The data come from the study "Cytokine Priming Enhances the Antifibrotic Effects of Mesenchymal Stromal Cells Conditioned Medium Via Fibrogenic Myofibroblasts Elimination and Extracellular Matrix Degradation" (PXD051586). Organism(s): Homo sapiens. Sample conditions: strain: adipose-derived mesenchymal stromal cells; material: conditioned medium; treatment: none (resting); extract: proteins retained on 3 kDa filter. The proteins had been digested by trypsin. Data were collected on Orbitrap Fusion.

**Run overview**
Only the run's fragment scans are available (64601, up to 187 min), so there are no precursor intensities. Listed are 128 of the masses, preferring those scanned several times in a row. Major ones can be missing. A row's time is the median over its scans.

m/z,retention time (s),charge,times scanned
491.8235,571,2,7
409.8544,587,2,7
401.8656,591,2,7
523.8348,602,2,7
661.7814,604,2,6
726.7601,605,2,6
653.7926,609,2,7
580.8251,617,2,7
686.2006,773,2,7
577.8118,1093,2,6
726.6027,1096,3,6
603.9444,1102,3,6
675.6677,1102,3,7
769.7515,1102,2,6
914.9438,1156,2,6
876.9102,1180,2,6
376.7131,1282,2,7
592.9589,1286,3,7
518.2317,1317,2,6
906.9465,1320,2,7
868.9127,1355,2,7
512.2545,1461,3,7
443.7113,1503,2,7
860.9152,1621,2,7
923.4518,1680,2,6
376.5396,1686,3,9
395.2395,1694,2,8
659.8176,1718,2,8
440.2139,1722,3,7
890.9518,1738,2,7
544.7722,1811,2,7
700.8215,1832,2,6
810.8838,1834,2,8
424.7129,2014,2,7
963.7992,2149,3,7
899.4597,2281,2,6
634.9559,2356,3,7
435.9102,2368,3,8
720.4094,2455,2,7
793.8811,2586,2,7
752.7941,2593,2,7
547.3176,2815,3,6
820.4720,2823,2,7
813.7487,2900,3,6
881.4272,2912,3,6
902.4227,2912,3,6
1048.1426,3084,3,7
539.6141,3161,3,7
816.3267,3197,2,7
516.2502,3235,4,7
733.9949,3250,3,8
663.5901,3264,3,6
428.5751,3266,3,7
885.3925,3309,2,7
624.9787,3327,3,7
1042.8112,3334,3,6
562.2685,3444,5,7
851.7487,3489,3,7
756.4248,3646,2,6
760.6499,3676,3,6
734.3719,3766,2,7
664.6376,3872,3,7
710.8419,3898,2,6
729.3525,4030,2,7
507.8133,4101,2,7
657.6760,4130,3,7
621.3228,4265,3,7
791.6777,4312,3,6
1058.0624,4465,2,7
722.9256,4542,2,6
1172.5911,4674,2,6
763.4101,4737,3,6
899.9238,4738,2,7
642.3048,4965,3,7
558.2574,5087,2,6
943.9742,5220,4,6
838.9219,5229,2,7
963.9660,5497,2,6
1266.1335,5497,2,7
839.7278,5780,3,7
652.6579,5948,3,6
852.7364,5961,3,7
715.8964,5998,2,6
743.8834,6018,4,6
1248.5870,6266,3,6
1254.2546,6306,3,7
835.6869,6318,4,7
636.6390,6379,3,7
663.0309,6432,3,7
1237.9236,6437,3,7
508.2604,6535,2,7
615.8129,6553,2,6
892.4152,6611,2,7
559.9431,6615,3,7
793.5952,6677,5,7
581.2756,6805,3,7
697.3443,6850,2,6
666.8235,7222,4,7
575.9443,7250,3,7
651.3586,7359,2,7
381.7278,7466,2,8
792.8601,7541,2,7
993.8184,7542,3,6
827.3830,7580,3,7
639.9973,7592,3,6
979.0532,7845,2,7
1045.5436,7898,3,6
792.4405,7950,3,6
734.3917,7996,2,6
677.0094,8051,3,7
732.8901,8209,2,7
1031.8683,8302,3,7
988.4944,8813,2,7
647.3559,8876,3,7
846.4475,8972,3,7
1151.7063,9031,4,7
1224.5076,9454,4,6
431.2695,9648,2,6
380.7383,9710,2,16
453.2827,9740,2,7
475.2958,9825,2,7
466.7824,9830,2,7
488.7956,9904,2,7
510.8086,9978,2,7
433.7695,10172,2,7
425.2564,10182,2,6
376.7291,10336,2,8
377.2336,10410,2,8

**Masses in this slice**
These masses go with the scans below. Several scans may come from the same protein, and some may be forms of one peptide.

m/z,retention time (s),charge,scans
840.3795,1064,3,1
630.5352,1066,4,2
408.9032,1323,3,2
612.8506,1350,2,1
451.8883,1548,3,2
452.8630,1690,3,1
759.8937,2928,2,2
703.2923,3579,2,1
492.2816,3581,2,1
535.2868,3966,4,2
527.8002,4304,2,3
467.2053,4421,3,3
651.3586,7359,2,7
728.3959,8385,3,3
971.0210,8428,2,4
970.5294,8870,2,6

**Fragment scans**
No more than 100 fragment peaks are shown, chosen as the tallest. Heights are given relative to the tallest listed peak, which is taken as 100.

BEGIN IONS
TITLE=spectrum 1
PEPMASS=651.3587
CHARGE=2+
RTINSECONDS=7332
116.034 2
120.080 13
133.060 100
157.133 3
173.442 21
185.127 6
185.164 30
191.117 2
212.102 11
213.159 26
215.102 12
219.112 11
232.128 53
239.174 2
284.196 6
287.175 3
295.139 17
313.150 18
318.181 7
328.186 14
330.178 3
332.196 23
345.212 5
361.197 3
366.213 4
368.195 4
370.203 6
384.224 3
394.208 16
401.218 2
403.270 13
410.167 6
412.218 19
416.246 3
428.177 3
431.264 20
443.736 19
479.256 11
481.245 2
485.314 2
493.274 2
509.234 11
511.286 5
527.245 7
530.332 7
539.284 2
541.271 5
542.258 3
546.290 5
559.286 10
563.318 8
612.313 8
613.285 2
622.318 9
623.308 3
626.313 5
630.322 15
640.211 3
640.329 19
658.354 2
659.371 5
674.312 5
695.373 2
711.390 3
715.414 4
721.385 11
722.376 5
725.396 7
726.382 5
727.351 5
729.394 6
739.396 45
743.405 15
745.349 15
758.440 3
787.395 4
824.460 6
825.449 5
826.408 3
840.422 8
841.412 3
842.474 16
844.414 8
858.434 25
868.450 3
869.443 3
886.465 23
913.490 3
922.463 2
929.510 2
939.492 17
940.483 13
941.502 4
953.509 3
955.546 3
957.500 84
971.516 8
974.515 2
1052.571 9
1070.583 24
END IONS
ID: VLDPNTVFALVN
ID confidence: confident
Source protein: Alpha-1-antiproteinase (SERPINA1, P34955, Bos taurus), a common contaminant
Annotation:
ion	m/z
y1	133.06
y2	232.13
y3	345.21
y4	416.25
y5	563.32
b2	213.16
b3	328.19
b5	539.28
b6	640.33
b7	739.40
b8	886.47
b9	957.50
b10	1070.58
y1-NH3	116.03
y2-NH3	215.10
y5-NH3	546.29
b6-H2O	622.32
b7-H2O	721.39
b7-NH3	722.38
b8-H2O	868.45
b8-NH3	869.44
b9-H2O	939.49
b9-NH3	940.48
b10-H2O	1052.57
a2	185.16
a5	511.29
a9	929.51
int(AL-CO)	157.13
int(AL)	185.13
int(FA-CO)	191.12
int(PN)	212.10
int(FA)	219.11
int(ALV)	284.20
int(PNT-H2O)	295.14
int(PNT)	313.15
int(VFA)	318.18
int(FAL)	332.20
int(PNTV)	412.22
int(DPNT)	428.18
int(VFAL)	431.26
int(PNTVF)	559.29
int(PNTVFA)	630.32
imm(F)	120.08

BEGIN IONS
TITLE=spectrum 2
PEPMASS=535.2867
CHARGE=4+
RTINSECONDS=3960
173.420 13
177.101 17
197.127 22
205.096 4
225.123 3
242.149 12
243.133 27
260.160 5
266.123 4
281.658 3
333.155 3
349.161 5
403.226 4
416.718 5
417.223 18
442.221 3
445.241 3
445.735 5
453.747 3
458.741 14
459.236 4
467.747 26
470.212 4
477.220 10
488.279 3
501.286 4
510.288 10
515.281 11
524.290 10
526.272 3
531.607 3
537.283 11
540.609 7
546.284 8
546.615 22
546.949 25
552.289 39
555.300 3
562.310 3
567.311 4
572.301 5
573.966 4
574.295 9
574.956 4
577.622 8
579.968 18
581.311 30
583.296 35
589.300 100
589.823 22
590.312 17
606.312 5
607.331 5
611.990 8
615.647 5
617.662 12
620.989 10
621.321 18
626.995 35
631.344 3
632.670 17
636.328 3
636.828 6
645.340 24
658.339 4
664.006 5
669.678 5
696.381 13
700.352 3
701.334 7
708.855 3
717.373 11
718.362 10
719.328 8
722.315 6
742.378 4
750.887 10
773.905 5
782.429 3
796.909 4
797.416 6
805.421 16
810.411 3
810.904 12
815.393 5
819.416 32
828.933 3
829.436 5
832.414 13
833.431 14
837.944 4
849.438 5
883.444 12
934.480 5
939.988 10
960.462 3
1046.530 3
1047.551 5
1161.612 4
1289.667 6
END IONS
ID: GFQHLLHTLNQPNHQLQL
ID confidence: confident
Source protein: Alpha-1-antiproteinase (SERPINA1, P34955, Bos taurus), a common contaminant
Annotation:
ion	m/z
y2	260.16
y9^2+	546.28
b2	205.10
b3	333.16
b4	470.21
b5	583.30
b6	696.38
b7	833.43
b7^2+	417.22
b8	934.48
b8^2+	467.75
b9^2+	524.29
b10	1161.61
b10^2+	581.31
b11	1289.67
b11^2+	645.34
b13^2+	750.89
b14^2+	819.42
b14^3+	546.62
b15^2+	883.44
b15^3+	589.30
b16^2+	939.99
b16^3+	627.00
b17^3+	669.68
y2-H2O	242.15
y2-NH3	243.13
y7-NH3^2+	416.72
b8-H2O^2+	458.74
b8-NH3^2+	459.24
b9-H2O^2+	515.28
b10-H2O^2+	572.30
b11-H2O^2+	636.33
b11-NH3^2+	636.83
b13-NH3^2+	742.38
b14-H2O^2+	810.41
b14-NH3^2+	810.90
a2	177.10
a4	442.22
a5	555.30
int(QH)	266.12
int(PNH)	349.16
int(QPNH)	477.22
int(FQHL)	526.27
int(PNHQLQ)	718.36
b14^3+ 13C	546.95

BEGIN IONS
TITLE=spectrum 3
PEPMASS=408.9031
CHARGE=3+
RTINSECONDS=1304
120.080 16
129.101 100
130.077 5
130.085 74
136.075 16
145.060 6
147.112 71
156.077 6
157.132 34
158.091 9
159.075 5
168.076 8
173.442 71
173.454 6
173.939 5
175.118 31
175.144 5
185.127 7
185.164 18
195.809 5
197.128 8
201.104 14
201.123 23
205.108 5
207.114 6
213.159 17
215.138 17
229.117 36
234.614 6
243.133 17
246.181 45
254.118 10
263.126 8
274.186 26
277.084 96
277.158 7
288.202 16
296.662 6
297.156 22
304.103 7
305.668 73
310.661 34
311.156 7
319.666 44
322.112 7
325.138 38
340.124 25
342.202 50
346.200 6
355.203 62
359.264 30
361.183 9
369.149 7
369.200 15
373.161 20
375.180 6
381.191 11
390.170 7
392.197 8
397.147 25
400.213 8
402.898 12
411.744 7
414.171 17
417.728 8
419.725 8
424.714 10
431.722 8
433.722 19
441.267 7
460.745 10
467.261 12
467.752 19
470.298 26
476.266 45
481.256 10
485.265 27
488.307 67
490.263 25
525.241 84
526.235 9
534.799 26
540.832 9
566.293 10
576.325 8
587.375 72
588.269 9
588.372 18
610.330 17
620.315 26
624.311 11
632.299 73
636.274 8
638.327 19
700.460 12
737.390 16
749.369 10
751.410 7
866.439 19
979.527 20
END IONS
ID: unassigned

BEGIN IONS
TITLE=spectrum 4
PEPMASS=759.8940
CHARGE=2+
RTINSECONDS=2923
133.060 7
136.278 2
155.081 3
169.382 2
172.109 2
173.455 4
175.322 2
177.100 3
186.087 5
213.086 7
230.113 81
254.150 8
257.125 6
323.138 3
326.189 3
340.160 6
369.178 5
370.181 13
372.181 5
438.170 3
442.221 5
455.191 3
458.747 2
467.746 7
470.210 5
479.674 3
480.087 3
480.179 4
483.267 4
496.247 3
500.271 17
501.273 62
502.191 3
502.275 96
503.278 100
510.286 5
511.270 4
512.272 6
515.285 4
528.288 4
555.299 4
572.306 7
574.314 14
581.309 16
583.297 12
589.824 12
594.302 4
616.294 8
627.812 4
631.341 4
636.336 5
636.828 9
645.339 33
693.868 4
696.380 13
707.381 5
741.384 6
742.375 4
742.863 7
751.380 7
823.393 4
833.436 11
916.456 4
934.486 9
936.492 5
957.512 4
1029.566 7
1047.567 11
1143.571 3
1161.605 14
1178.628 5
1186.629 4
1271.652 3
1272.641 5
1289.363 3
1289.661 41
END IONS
Compared with scan 2, this peptide measures about 619.34 Da lighter. Recurring here: that scan's b6, b7, b8, b8^2+, b10, b10^2+, b11 and b11^2+.
ID: GFQHLLHTLNQPN
ID confidence: confident
Source protein: Alpha-1-antiproteinase (SERPINA1, P34955, Bos taurus), a common contaminant
Annotation:
ion	m/z
y1	133.06
y2	230.11
y7	823.39
y8	936.49
y10	1186.63
b4	470.21
b5	583.30
b6	696.38
b7	833.44
b8	934.49
b8^2+	467.75
b9	1047.57
b10	1161.61
b10^2+	581.31
b11	1289.66
b11^2+	645.34
b12^2+	693.87
y2-NH3	213.09
y3-H2O	340.16
y4-NH3	455.19
b8-H2O^2+	458.75
b9-H2O	1029.57
b9-H2O^2+	515.29
b10-H2O^2+	572.31
b11-H2O	1271.65
b11-NH3	1272.64
b11-H2O^2+	636.34
b11-NH3^2+	636.83
a2	177.10
a4	442.22
a5	555.30
precursor-NH3^2+	751.38

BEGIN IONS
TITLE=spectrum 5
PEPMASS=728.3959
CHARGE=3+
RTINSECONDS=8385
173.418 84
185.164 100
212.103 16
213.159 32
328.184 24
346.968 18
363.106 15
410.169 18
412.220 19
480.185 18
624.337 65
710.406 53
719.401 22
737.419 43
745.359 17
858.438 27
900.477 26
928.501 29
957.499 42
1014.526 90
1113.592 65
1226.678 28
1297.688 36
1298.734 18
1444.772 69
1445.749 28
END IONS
Against scan 1, the neutral mass is about 881.46 Da heavier. Recurring here: that scan's b2, b3 and b9. Shifted by that mass: scan 1's y1 to 1014.53 (y8 here), y2 to 1113.59 (y9 here), y3 to 1226.68 (y10 here), y5 to 1444.77 (y12 here).
ID: VLDPNTVFALVNYISFK[+58.0055]GK
ID confidence: likely
Alternatives: VLDPNTVFALVNYISFKGK[+58.0055] (unlikely)
These differ only in where the modification sits.
Source protein: Alpha-1-antiproteinase (SERPINA1, P34955, Bos taurus), a common contaminant, if the peptide is right
Annotation, assuming the first:
ion	m/z
y5	624.34
y6	737.42
y7	900.48
y8	1014.53
y9	1113.59
y10	1226.68
y12	1444.77
y16^2+	928.50
b2	213.16
b3	328.18
b9	957.50
y6-H2O	719.40
a2	185.16
int(PN)	212.10
int(PNTV)	412.22

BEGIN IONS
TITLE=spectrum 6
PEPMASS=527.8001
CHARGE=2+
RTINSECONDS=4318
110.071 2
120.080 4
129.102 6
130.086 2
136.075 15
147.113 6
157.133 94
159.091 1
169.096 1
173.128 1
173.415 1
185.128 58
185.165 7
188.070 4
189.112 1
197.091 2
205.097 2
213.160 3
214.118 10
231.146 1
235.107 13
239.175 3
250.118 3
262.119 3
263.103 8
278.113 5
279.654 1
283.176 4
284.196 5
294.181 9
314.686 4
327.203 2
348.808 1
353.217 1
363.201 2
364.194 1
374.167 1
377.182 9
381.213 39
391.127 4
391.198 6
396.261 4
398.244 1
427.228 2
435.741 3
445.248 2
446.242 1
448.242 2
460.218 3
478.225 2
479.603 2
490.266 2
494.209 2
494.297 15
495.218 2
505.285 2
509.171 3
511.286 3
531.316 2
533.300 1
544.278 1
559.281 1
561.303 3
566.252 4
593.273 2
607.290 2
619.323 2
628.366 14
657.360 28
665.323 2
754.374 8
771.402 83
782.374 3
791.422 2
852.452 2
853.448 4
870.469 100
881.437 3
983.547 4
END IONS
ID: ALVNYISFK
ID confidence: confident
Source protein: Alpha-1-antiproteinase (SERPINA1, P34955, Bos taurus), a common contaminant
Annotation:
ion	m/z
y1	147.11
y2	294.18
y3	381.21
y4	494.30
y5	657.36
y6	771.40
y7	870.47
y7^2+	435.74
y8	983.55
b2	185.13
b3	284.20
b4	398.24
b5	561.30
y1-H2O	129.10
y1-NH3	130.09
y3-H2O	363.20
y6-NH3	754.37
y7-NH3	853.45
y7-NH3^2+	427.23
b5-NH3	544.28
a2	157.13
int(LV-CO)	185.17
int(LV)	213.16
int(VN)	214.12
int(SF)	235.11
int(NY-CO)	250.12
int(NY)	278.11
int(LVN)	327.20
int(VNY)	377.18
int(NYI)	391.20
int(NYIS)	478.23
int(LVNY)	490.27
imm(F)	120.08
imm(Y)	136.08

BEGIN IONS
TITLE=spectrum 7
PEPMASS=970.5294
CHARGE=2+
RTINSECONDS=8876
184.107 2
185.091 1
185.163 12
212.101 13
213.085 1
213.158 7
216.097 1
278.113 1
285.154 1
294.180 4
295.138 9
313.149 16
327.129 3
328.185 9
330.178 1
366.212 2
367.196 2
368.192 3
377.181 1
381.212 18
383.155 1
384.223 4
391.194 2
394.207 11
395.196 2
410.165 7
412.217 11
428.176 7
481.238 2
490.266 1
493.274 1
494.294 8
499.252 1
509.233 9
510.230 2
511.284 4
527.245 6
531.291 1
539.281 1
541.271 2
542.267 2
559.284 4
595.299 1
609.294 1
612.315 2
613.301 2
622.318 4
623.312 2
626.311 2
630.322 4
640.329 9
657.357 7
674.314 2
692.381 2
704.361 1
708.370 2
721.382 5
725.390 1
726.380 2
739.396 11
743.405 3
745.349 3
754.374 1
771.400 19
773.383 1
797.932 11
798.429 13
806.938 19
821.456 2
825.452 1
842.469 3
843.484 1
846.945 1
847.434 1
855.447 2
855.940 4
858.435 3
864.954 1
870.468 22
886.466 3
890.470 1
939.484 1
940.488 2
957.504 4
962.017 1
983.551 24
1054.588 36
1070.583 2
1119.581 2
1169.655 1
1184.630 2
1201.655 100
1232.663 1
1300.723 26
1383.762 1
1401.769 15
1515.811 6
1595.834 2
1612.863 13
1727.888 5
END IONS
Against scan 1, this peptide measures about 638.34 Da heavier. The peaks in common include that scan's b2, b3, b5, b6, b7, b8, b9 and b10. Moved by the same mass: scan 1's y1 to 771.40 (y6 here), y2 to 870.47 (y7 here), y3 to 983.55 (y8 here), y4 to 1054.59 (y9 here), y5 to 1201.66 (y10 here).
ID: VLDPNTVFALVNYISFK
ID confidence: confident
Source protein: Alpha-1-antiproteinase (SERPINA1, P34955, Bos taurus), a common contaminant
Annotation:
ion	m/z
y2	294.18
y3	381.21
y4	494.29
y5	657.36
y6	771.40
y7	870.47
y8	983.55
y9	1054.59
y10	1201.66
y11	1300.72
y12	1401.77
y13	1515.81
y14	1612.86
y14^2+	806.94
y15	1727.89
b2	213.16
b3	328.19
b5	539.28
b6	640.33
b7	739.40
b8	886.47
b9	957.50
b10	1070.58
b11	1169.66
y6-NH3	754.37
y10-NH3	1184.63
y12-H2O	1383.76
y12-H2O^2+	692.38
y14-NH3	1595.83
y14-H2O^2+	797.93
y14-NH3^2+	798.43
y15-H2O^2+	855.45
y15-NH3^2+	855.94
b6-H2O	622.32
b7-H2O	721.38
b9-H2O	939.48
a2	185.16
a5	511.28
precursor-NH3^2+	962.02
int(PN-CO)	184.11
int(DP-CO)	185.09
int(PN)	212.10
int(DP)	213.09
int(NT)	216.10
int(NY)	278.11
int(PNT-H2O)	295.14
int(PNT)	313.15
int(DPN)	327.13
int(VNY)	377.18
int(NYI)	391.19
int(PNTV)	412.22
int(DPNT)	428.18
int(LVNY)	490.27
int(PNTVF)	559.28
int(PNTVFA)	630.32
b9-H2O 13C	940.49

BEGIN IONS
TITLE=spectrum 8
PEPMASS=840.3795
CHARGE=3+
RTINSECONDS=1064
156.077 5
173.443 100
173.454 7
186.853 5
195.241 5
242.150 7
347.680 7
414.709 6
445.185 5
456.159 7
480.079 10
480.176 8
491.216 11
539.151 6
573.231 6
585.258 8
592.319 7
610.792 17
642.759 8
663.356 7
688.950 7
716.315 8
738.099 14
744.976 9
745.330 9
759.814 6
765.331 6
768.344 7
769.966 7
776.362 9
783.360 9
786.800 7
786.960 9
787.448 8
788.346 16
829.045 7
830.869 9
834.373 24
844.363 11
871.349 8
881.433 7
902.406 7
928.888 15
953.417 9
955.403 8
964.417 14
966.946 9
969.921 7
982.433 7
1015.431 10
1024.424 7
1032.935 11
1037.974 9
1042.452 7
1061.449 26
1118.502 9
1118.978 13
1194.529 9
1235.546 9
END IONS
ID: GVLQGHAVQETDDTSHQEAAC[+58.0055]HK
ID confidence: confident
Source protein: Alpha-1-antiproteinase (SERPINA1, P34955, Bos taurus), a common contaminant
Annotation:
ion	m/z
y3	445.19
y6	716.32
y7	844.36
y8^2+	491.22
y10^2+	585.26
y11^2+	642.76
y16^2+	928.89
y17^2+	964.42
y18^2+	1032.94
y19^2+	1061.45
y21^3+	788.35
b6	592.32
b7	663.36
b17^2+	902.41
b18^2+	966.95
b20^2+	1037.97
b21^2+	1118.50
y17-H2O^2+	955.40
y18-NH3^2+	1024.42
precursor-H2O^3+	834.37

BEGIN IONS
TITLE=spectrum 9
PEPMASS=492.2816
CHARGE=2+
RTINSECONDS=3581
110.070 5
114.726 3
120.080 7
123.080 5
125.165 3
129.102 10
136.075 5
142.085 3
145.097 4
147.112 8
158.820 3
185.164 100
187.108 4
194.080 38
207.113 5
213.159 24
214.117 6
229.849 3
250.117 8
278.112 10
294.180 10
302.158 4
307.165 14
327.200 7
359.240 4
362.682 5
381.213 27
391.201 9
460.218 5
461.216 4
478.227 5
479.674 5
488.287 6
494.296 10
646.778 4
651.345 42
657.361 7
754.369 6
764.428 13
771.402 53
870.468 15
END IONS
Compared with scan 6, the neutral mass is about 71.04 Da lighter. Shared peaks include that scan's y1, y2, y3, y4, y5, y6 and y7. Shifted by that mass: that scan's b3 to 213.16 (b2 here), b4 to 327.20 (b3 here).
ID: LVNYISFK
ID confidence: confident
Source protein: Alpha-1-antiproteinase (SERPINA1, P34955, Bos taurus), a common contaminant
Annotation:
ion	m/z
y1	147.11
y2	294.18
y3	381.21
y4	494.30
y5	657.36
y6	771.40
y7	870.47
b2	213.16
b3	327.20
y1-H2O	129.10
y6-NH3	754.37
a2	185.16
int(VN)	214.12
int(NY-CO)	250.12
int(NY)	278.11
int(NYIS)	478.23
imm(F)	120.08
imm(Y)	136.08

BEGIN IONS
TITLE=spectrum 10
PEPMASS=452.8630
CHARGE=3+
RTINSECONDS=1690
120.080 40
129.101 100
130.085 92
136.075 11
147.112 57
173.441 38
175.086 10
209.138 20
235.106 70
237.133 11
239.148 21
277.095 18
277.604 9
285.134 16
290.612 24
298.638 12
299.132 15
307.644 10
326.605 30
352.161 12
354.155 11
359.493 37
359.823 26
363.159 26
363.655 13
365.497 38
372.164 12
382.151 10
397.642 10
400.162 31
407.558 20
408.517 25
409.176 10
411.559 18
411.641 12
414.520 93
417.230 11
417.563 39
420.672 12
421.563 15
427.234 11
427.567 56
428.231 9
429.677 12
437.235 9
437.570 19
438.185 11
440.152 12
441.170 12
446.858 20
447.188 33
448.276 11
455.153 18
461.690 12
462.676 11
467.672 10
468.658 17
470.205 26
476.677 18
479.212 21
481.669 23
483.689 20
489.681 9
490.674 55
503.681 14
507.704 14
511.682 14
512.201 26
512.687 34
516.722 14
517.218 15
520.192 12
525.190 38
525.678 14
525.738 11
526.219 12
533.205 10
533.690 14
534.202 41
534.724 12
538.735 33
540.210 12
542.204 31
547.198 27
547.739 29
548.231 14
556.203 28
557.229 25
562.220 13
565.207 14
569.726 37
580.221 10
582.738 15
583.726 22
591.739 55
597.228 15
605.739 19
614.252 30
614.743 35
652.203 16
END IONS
ID: DFHVDEQTTVK + a calcium ion in place of two protons (+37.947 Da) (site open)
ID confidence: probable
Source protein: Alpha-1-antiproteinase (SERPINA1, P34955, Bos taurus), a common contaminant
Annotation:
ion	m/z
y1	147.11
y4	448.28
y7^2+	429.68
y8^2+	479.21
y9^2+	547.74
y9^3+	365.50
y10^3+	414.52
b3	400.16
b5	652.20
b5^2+	326.61
b7^2+	455.15
b9^2+	556.20
b10^2+	605.74
y1-H2O	129.10
y1-NH3	130.09
y7-H2O^2+	420.67
y8-H2O^2+	470.21
y9-H2O^2+	538.74
b3-H2O	382.15
b9-H2O^2+	547.20
b10-NH3^2+	597.23
a2	235.11
a3	372.16
precursor-H2O^3+	446.86
precursor-NH3^3+	447.19
imm(F)	120.08

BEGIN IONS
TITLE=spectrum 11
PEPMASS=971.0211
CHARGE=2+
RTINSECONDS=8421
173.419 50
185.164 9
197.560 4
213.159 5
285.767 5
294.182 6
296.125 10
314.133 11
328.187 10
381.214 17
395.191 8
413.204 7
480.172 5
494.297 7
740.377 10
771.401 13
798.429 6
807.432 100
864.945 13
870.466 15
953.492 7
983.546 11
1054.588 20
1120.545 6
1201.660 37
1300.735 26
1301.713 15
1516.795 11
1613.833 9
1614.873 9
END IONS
Relative to scan 7, this peptide measures about 0.98 Da heavier. Recurring here: scan 7's y3, y4, y6, y7, y8, y9, y10 and y11. Shifted by that mass, divided by the ion's charge: that scan's b7 to 740.38, y13 to 1516.80, y14 to 1613.83, y14^2+ to 807.43.
ID: VLDPN[+0.9840]TVFALVNYISFK
ID confidence: probable
Source protein: Alpha-1-antiproteinase (SERPINA1, P34955, Bos taurus), a common contaminant
Annotation:
ion	m/z
y2	294.18
y3	381.21
y4	494.30
y6	771.40
y7	870.47
y8	983.55
y9	1054.59
y10	1201.66
y11	1300.74
y13	1516.80
y14	1613.83
y14^2+	807.43
y15^2+	864.95
b2	213.16
b3	328.19
b7	740.38
y14-H2O^2+	798.43
a2	185.16
int(PN[+0.9840]T-H2O)	296.13
int(PN[+0.9840]T)	314.13
int(PN[+0.9840]TV)	413.20

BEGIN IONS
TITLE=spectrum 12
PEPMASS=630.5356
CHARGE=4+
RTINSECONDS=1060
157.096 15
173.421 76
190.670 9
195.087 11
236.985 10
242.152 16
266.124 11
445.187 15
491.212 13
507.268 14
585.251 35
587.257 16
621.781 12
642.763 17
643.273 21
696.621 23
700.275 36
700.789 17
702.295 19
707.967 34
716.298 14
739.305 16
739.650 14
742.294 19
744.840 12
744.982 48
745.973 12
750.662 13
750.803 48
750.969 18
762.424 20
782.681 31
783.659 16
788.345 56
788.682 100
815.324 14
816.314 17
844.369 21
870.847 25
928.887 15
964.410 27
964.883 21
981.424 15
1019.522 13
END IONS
The same neutral mass as scan 8, at another charge and at about the same time. The peaks in common include that scan's y6, y7, y8^2+, y10^2+, y11^2+, y16^2+, y17^2+ and y21^3+.
ID: GVLQGHAVQETDDTSHQEAAC[+58.0055]HK
ID confidence: confident
Source protein: Alpha-1-antiproteinase (SERPINA1, P34955, Bos taurus), a common contaminant
Annotation:
ion	m/z
y3	445.19
y5	587.26
y6	716.30
y7	844.37
y8	981.42
y8^2+	491.21
y10^2+	585.25
y11^2+	642.76
y12^2+	700.28
y13^2+	750.80
y14^2+	815.32
y16^2+	928.89
y17^2+	964.41
y17^3+	643.27
y19^3+	707.97
y20^3+	750.66
y21^3+	788.35
b2	157.10
b8	762.42
b10	1019.52
y13-NH3^2+	742.29
y15-NH3^2+	870.85
int(GH)	195.09
int(LQ)	242.15
int(HQ)	266.12
y21^3+ 13C	788.68

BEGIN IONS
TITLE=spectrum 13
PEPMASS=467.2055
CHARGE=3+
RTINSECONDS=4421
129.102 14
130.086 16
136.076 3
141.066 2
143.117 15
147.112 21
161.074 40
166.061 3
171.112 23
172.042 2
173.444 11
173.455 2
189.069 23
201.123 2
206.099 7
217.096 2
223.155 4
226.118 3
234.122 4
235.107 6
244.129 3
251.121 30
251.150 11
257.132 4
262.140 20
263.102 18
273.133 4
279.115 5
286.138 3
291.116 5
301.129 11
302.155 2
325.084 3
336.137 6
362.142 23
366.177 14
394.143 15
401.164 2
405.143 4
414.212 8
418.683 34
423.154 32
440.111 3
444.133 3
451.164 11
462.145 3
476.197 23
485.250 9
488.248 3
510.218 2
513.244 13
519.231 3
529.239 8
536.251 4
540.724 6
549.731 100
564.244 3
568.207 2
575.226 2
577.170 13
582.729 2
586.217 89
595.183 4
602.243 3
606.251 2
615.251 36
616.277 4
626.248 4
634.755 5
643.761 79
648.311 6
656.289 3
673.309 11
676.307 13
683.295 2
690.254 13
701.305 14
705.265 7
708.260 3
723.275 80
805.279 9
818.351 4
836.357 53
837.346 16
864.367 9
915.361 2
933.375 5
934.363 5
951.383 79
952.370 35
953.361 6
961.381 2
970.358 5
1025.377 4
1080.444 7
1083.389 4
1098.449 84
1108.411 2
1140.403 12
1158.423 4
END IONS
ID: LGMFDLHYC[+58.0055]DK
ID confidence: confident
Source protein: Alpha-1-antiproteinase (SERPINA1, P34955, Bos taurus), a common contaminant
Annotation:
ion	m/z
y1	147.11
y2	262.14
y3	423.15
y4	586.22
y5	723.28
y5^2+	362.14
y6	836.36
y6^2+	418.68
y7	951.38
y7^2+	476.20
y8	1098.45
y8^2+	549.73
y9^2+	615.25
y10^2+	643.76
b2	171.11
b3	302.16
b5	564.24
y1-H2O	129.10
y1-NH3	130.09
y2-H2O	244.13
y3-H2O	405.14
y4-H2O	568.21
y5-H2O	705.27
y6-H2O	818.35
y7-H2O	933.38
y7-NH3	934.36
y8-H2O	1080.44
y8-H2O^2+	540.72
y9-H2O^2+	606.25
y10-H2O^2+	634.76
a2	143.12
a5	536.25
int(GM-CO)	161.07
int(GM)	189.07
int(LH-CO)	223.16
int(FD-CO)	235.11
int(MF-CO)	251.12
int(LH)	251.15
int(FD)	263.10
int(HY-CO)	273.13
int(MF)	279.12
int(HY)	301.13
int(YC[+58.0055])	325.08
int(GMF)	336.14
int(DLH)	366.18
int(MFD)	394.14
int(LHY)	414.21
int(YC[+58.0055]D)	440.11
int(GMFD)	451.16
int(HYC[+58.0055])	462.15
int(FDLH)	513.24
int(DLHY)	529.24
int(LHYC[+58.0055])	575.23
int(HYC[+58.0055]D)	577.17
imm(Y)	136.08

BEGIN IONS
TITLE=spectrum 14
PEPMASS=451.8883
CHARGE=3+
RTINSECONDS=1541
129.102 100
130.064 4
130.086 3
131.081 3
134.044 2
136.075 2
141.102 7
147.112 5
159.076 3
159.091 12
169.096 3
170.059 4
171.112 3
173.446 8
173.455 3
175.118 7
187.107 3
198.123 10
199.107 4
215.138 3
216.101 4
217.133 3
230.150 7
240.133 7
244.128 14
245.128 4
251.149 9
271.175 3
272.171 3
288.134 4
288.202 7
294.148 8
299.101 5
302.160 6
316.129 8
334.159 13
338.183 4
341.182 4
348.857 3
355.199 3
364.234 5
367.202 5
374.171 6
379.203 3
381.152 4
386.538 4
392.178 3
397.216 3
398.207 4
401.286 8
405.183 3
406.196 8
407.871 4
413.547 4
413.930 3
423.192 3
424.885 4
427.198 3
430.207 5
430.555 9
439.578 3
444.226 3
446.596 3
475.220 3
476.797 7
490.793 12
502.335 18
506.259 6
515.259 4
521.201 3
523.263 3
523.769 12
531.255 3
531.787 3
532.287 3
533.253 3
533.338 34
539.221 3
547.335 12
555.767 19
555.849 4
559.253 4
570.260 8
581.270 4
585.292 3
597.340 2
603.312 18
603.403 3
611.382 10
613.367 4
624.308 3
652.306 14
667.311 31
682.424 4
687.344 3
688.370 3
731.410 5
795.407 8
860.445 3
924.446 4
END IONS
ID: GK[+58.0055]WEKPFEM[+15.9949]K
ID confidence: likely
Source protein: Alpha-1-antiproteinase (SERPINA1, P34955, Bos taurus), a common contaminant, if the peptide is right
Annotation:
ion	m/z
y1	147.11
y2	294.15
y3	423.19
y4	570.26
y5	667.31
y5^2+	334.16
y6	795.41
y6^2+	398.21
y7	924.45
y8^2+	555.77
b2	244.13
b3	430.21
b4	559.25
b5	687.34
y1-H2O	129.10
y1-NH3	130.09
y2-CH4SO	230.15
y3-H2O	405.18
y4-CH4SO	506.26
y5-CH4SO	603.31
y5-CH4SO^2+	302.16
y6-CH4SO	731.41
y7-CH4SO	860.45
y8-CH4SO^2+	523.77
a4	531.26
precursor-CH4SO^3+	430.56
int(EKP)	355.20
int(PFE)	374.17
int(WEK)	444.23
imm(W)	159.09

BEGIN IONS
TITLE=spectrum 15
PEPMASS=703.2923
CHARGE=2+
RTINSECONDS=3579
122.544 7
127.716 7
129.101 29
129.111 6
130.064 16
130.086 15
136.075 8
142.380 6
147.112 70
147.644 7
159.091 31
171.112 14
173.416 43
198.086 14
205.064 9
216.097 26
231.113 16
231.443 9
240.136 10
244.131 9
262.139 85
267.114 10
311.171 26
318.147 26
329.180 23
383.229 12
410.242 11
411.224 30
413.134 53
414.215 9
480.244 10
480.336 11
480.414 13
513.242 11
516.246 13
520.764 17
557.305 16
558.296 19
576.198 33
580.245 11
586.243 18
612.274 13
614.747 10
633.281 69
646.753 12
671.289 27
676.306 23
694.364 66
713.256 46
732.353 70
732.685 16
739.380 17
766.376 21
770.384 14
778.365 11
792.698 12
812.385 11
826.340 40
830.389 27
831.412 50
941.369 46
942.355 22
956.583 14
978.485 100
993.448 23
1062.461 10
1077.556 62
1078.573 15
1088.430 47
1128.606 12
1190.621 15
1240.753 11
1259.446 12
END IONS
Relative to scan 13, this peptide measures about 5.98 Da heavier. Shared peaks include that scan's b2, y1 and y2. Moved by the same mass, divided by the ion's charge: scan 13's y10^2+ to 646.75.
ID: LGM[+15.9949]FDLHYC[+47.9847]DK
ID confidence: probable
Source protein: Alpha-1-antiproteinase (SERPINA1, P34955, Bos taurus), a common contaminant
Annotation:
ion	m/z
y1	147.11
y2	262.14
y3	413.13
y4	576.20
y5	713.26
y6	826.34
y7	941.37
y8	1088.43
y10^2+	646.75
b2	171.11
b3	318.15
b5	580.25
b7	830.39
b8	993.45
y1-H2O	129.10
y1-NH3	130.09
y2-H2O	244.13
y10-CH4SO^2+	614.75
b5-CH4SO	516.25
b7-H2O	812.39
precursor-CH4SO^2+	671.29
int(LHY)	414.22
int(FDLH)	513.24
imm(Y)	136.08

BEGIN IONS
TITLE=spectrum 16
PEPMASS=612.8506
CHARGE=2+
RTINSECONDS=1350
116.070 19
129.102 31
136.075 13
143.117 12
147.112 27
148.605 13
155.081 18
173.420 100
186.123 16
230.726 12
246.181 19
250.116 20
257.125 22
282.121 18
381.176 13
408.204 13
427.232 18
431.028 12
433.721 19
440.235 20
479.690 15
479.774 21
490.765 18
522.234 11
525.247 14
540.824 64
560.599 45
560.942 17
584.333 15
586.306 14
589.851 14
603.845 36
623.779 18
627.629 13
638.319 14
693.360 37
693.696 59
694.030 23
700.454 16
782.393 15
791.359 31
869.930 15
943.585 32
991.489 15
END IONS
ID: GSHGK[+58.0055]IVELVK
ID confidence: likely
Source protein: Alpha-1-antiproteinase (SERPINA1, P34955, Bos taurus), a common contaminant, if the peptide is right
Annotation:
ion	m/z
y1	147.11
y2	246.18
y6	700.45
y8	943.59
y9^2+	540.82
y10^2+	584.33
b3	282.12
b5	525.25
b6	638.32
b8^2+	433.72
y1-H2O	129.10
precursor-H2O^2+	603.85

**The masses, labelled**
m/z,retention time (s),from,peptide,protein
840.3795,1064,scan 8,GVLQGHAVQETDDTSHQEAAC[+58.0055]HK,"SERPINA1 of Bos taurus, a contaminant"
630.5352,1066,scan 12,GVLQGHAVQETDDTSHQEAAC[+58.0055]HK,"SERPINA1 of Bos taurus, a contaminant"
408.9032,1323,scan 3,unknown,-
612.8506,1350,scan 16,GSHGK[+58.0055]IVELVK (uncertain),"SERPINA1 of Bos taurus, a contaminant, if the peptide is right"
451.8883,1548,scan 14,GK[+58.0055]WEKPFEM[+15.9949]K (uncertain),"SERPINA1 of Bos taurus, a contaminant, if the peptide is right"
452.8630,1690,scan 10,"DFHVDEQTTVK plus a calcium ion in place of two protons (+37.947 Da), site not determined","SERPINA1 of Bos taurus, a contaminant"
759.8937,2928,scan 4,GFQHLLHTLNQPN,"SERPINA1 of Bos taurus, a contaminant"
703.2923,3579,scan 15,LGM[+15.9949]FDLHYC[+47.9847]DK,"SERPINA1 of Bos taurus, a contaminant"
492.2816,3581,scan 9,LVNYISFK,"SERPINA1 of Bos taurus, a contaminant"
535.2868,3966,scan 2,GFQHLLHTLNQPNHQLQL,"SERPINA1 of Bos taurus, a contaminant"
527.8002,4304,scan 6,ALVNYISFK,"SERPINA1 of Bos taurus, a contaminant"
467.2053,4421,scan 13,LGMFDLHYC[+58.0055]DK,"SERPINA1 of Bos taurus, a contaminant"
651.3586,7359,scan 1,VLDPNTVFALVN,"SERPINA1 of Bos taurus, a contaminant"
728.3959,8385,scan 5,VLDPNTVFALVNYISFK[+58.0055]GK (uncertain),"SERPINA1 of Bos taurus, a contaminant, if the peptide is right"
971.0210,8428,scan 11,VLDPN[+0.9840]TVFALVNYISFK,"SERPINA1 of Bos taurus, a contaminant"
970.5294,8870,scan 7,VLDPNTVFALVNYISFK,"SERPINA1 of Bos taurus, a contaminant"

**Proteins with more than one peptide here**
- Scans 1, 2, 4, 6, 7, 8, 9, 10, 11, 12, 13 and 15: 9 peptides of Alpha-1-antiproteinase (SERPINA1, P34955, Bos taurus), a common contaminant. These scans cover residues 25-47, 117-134, 197-213, 229-239 and 246-256 of its 416 residues. Scans 5, 14 and 16 may belong here too.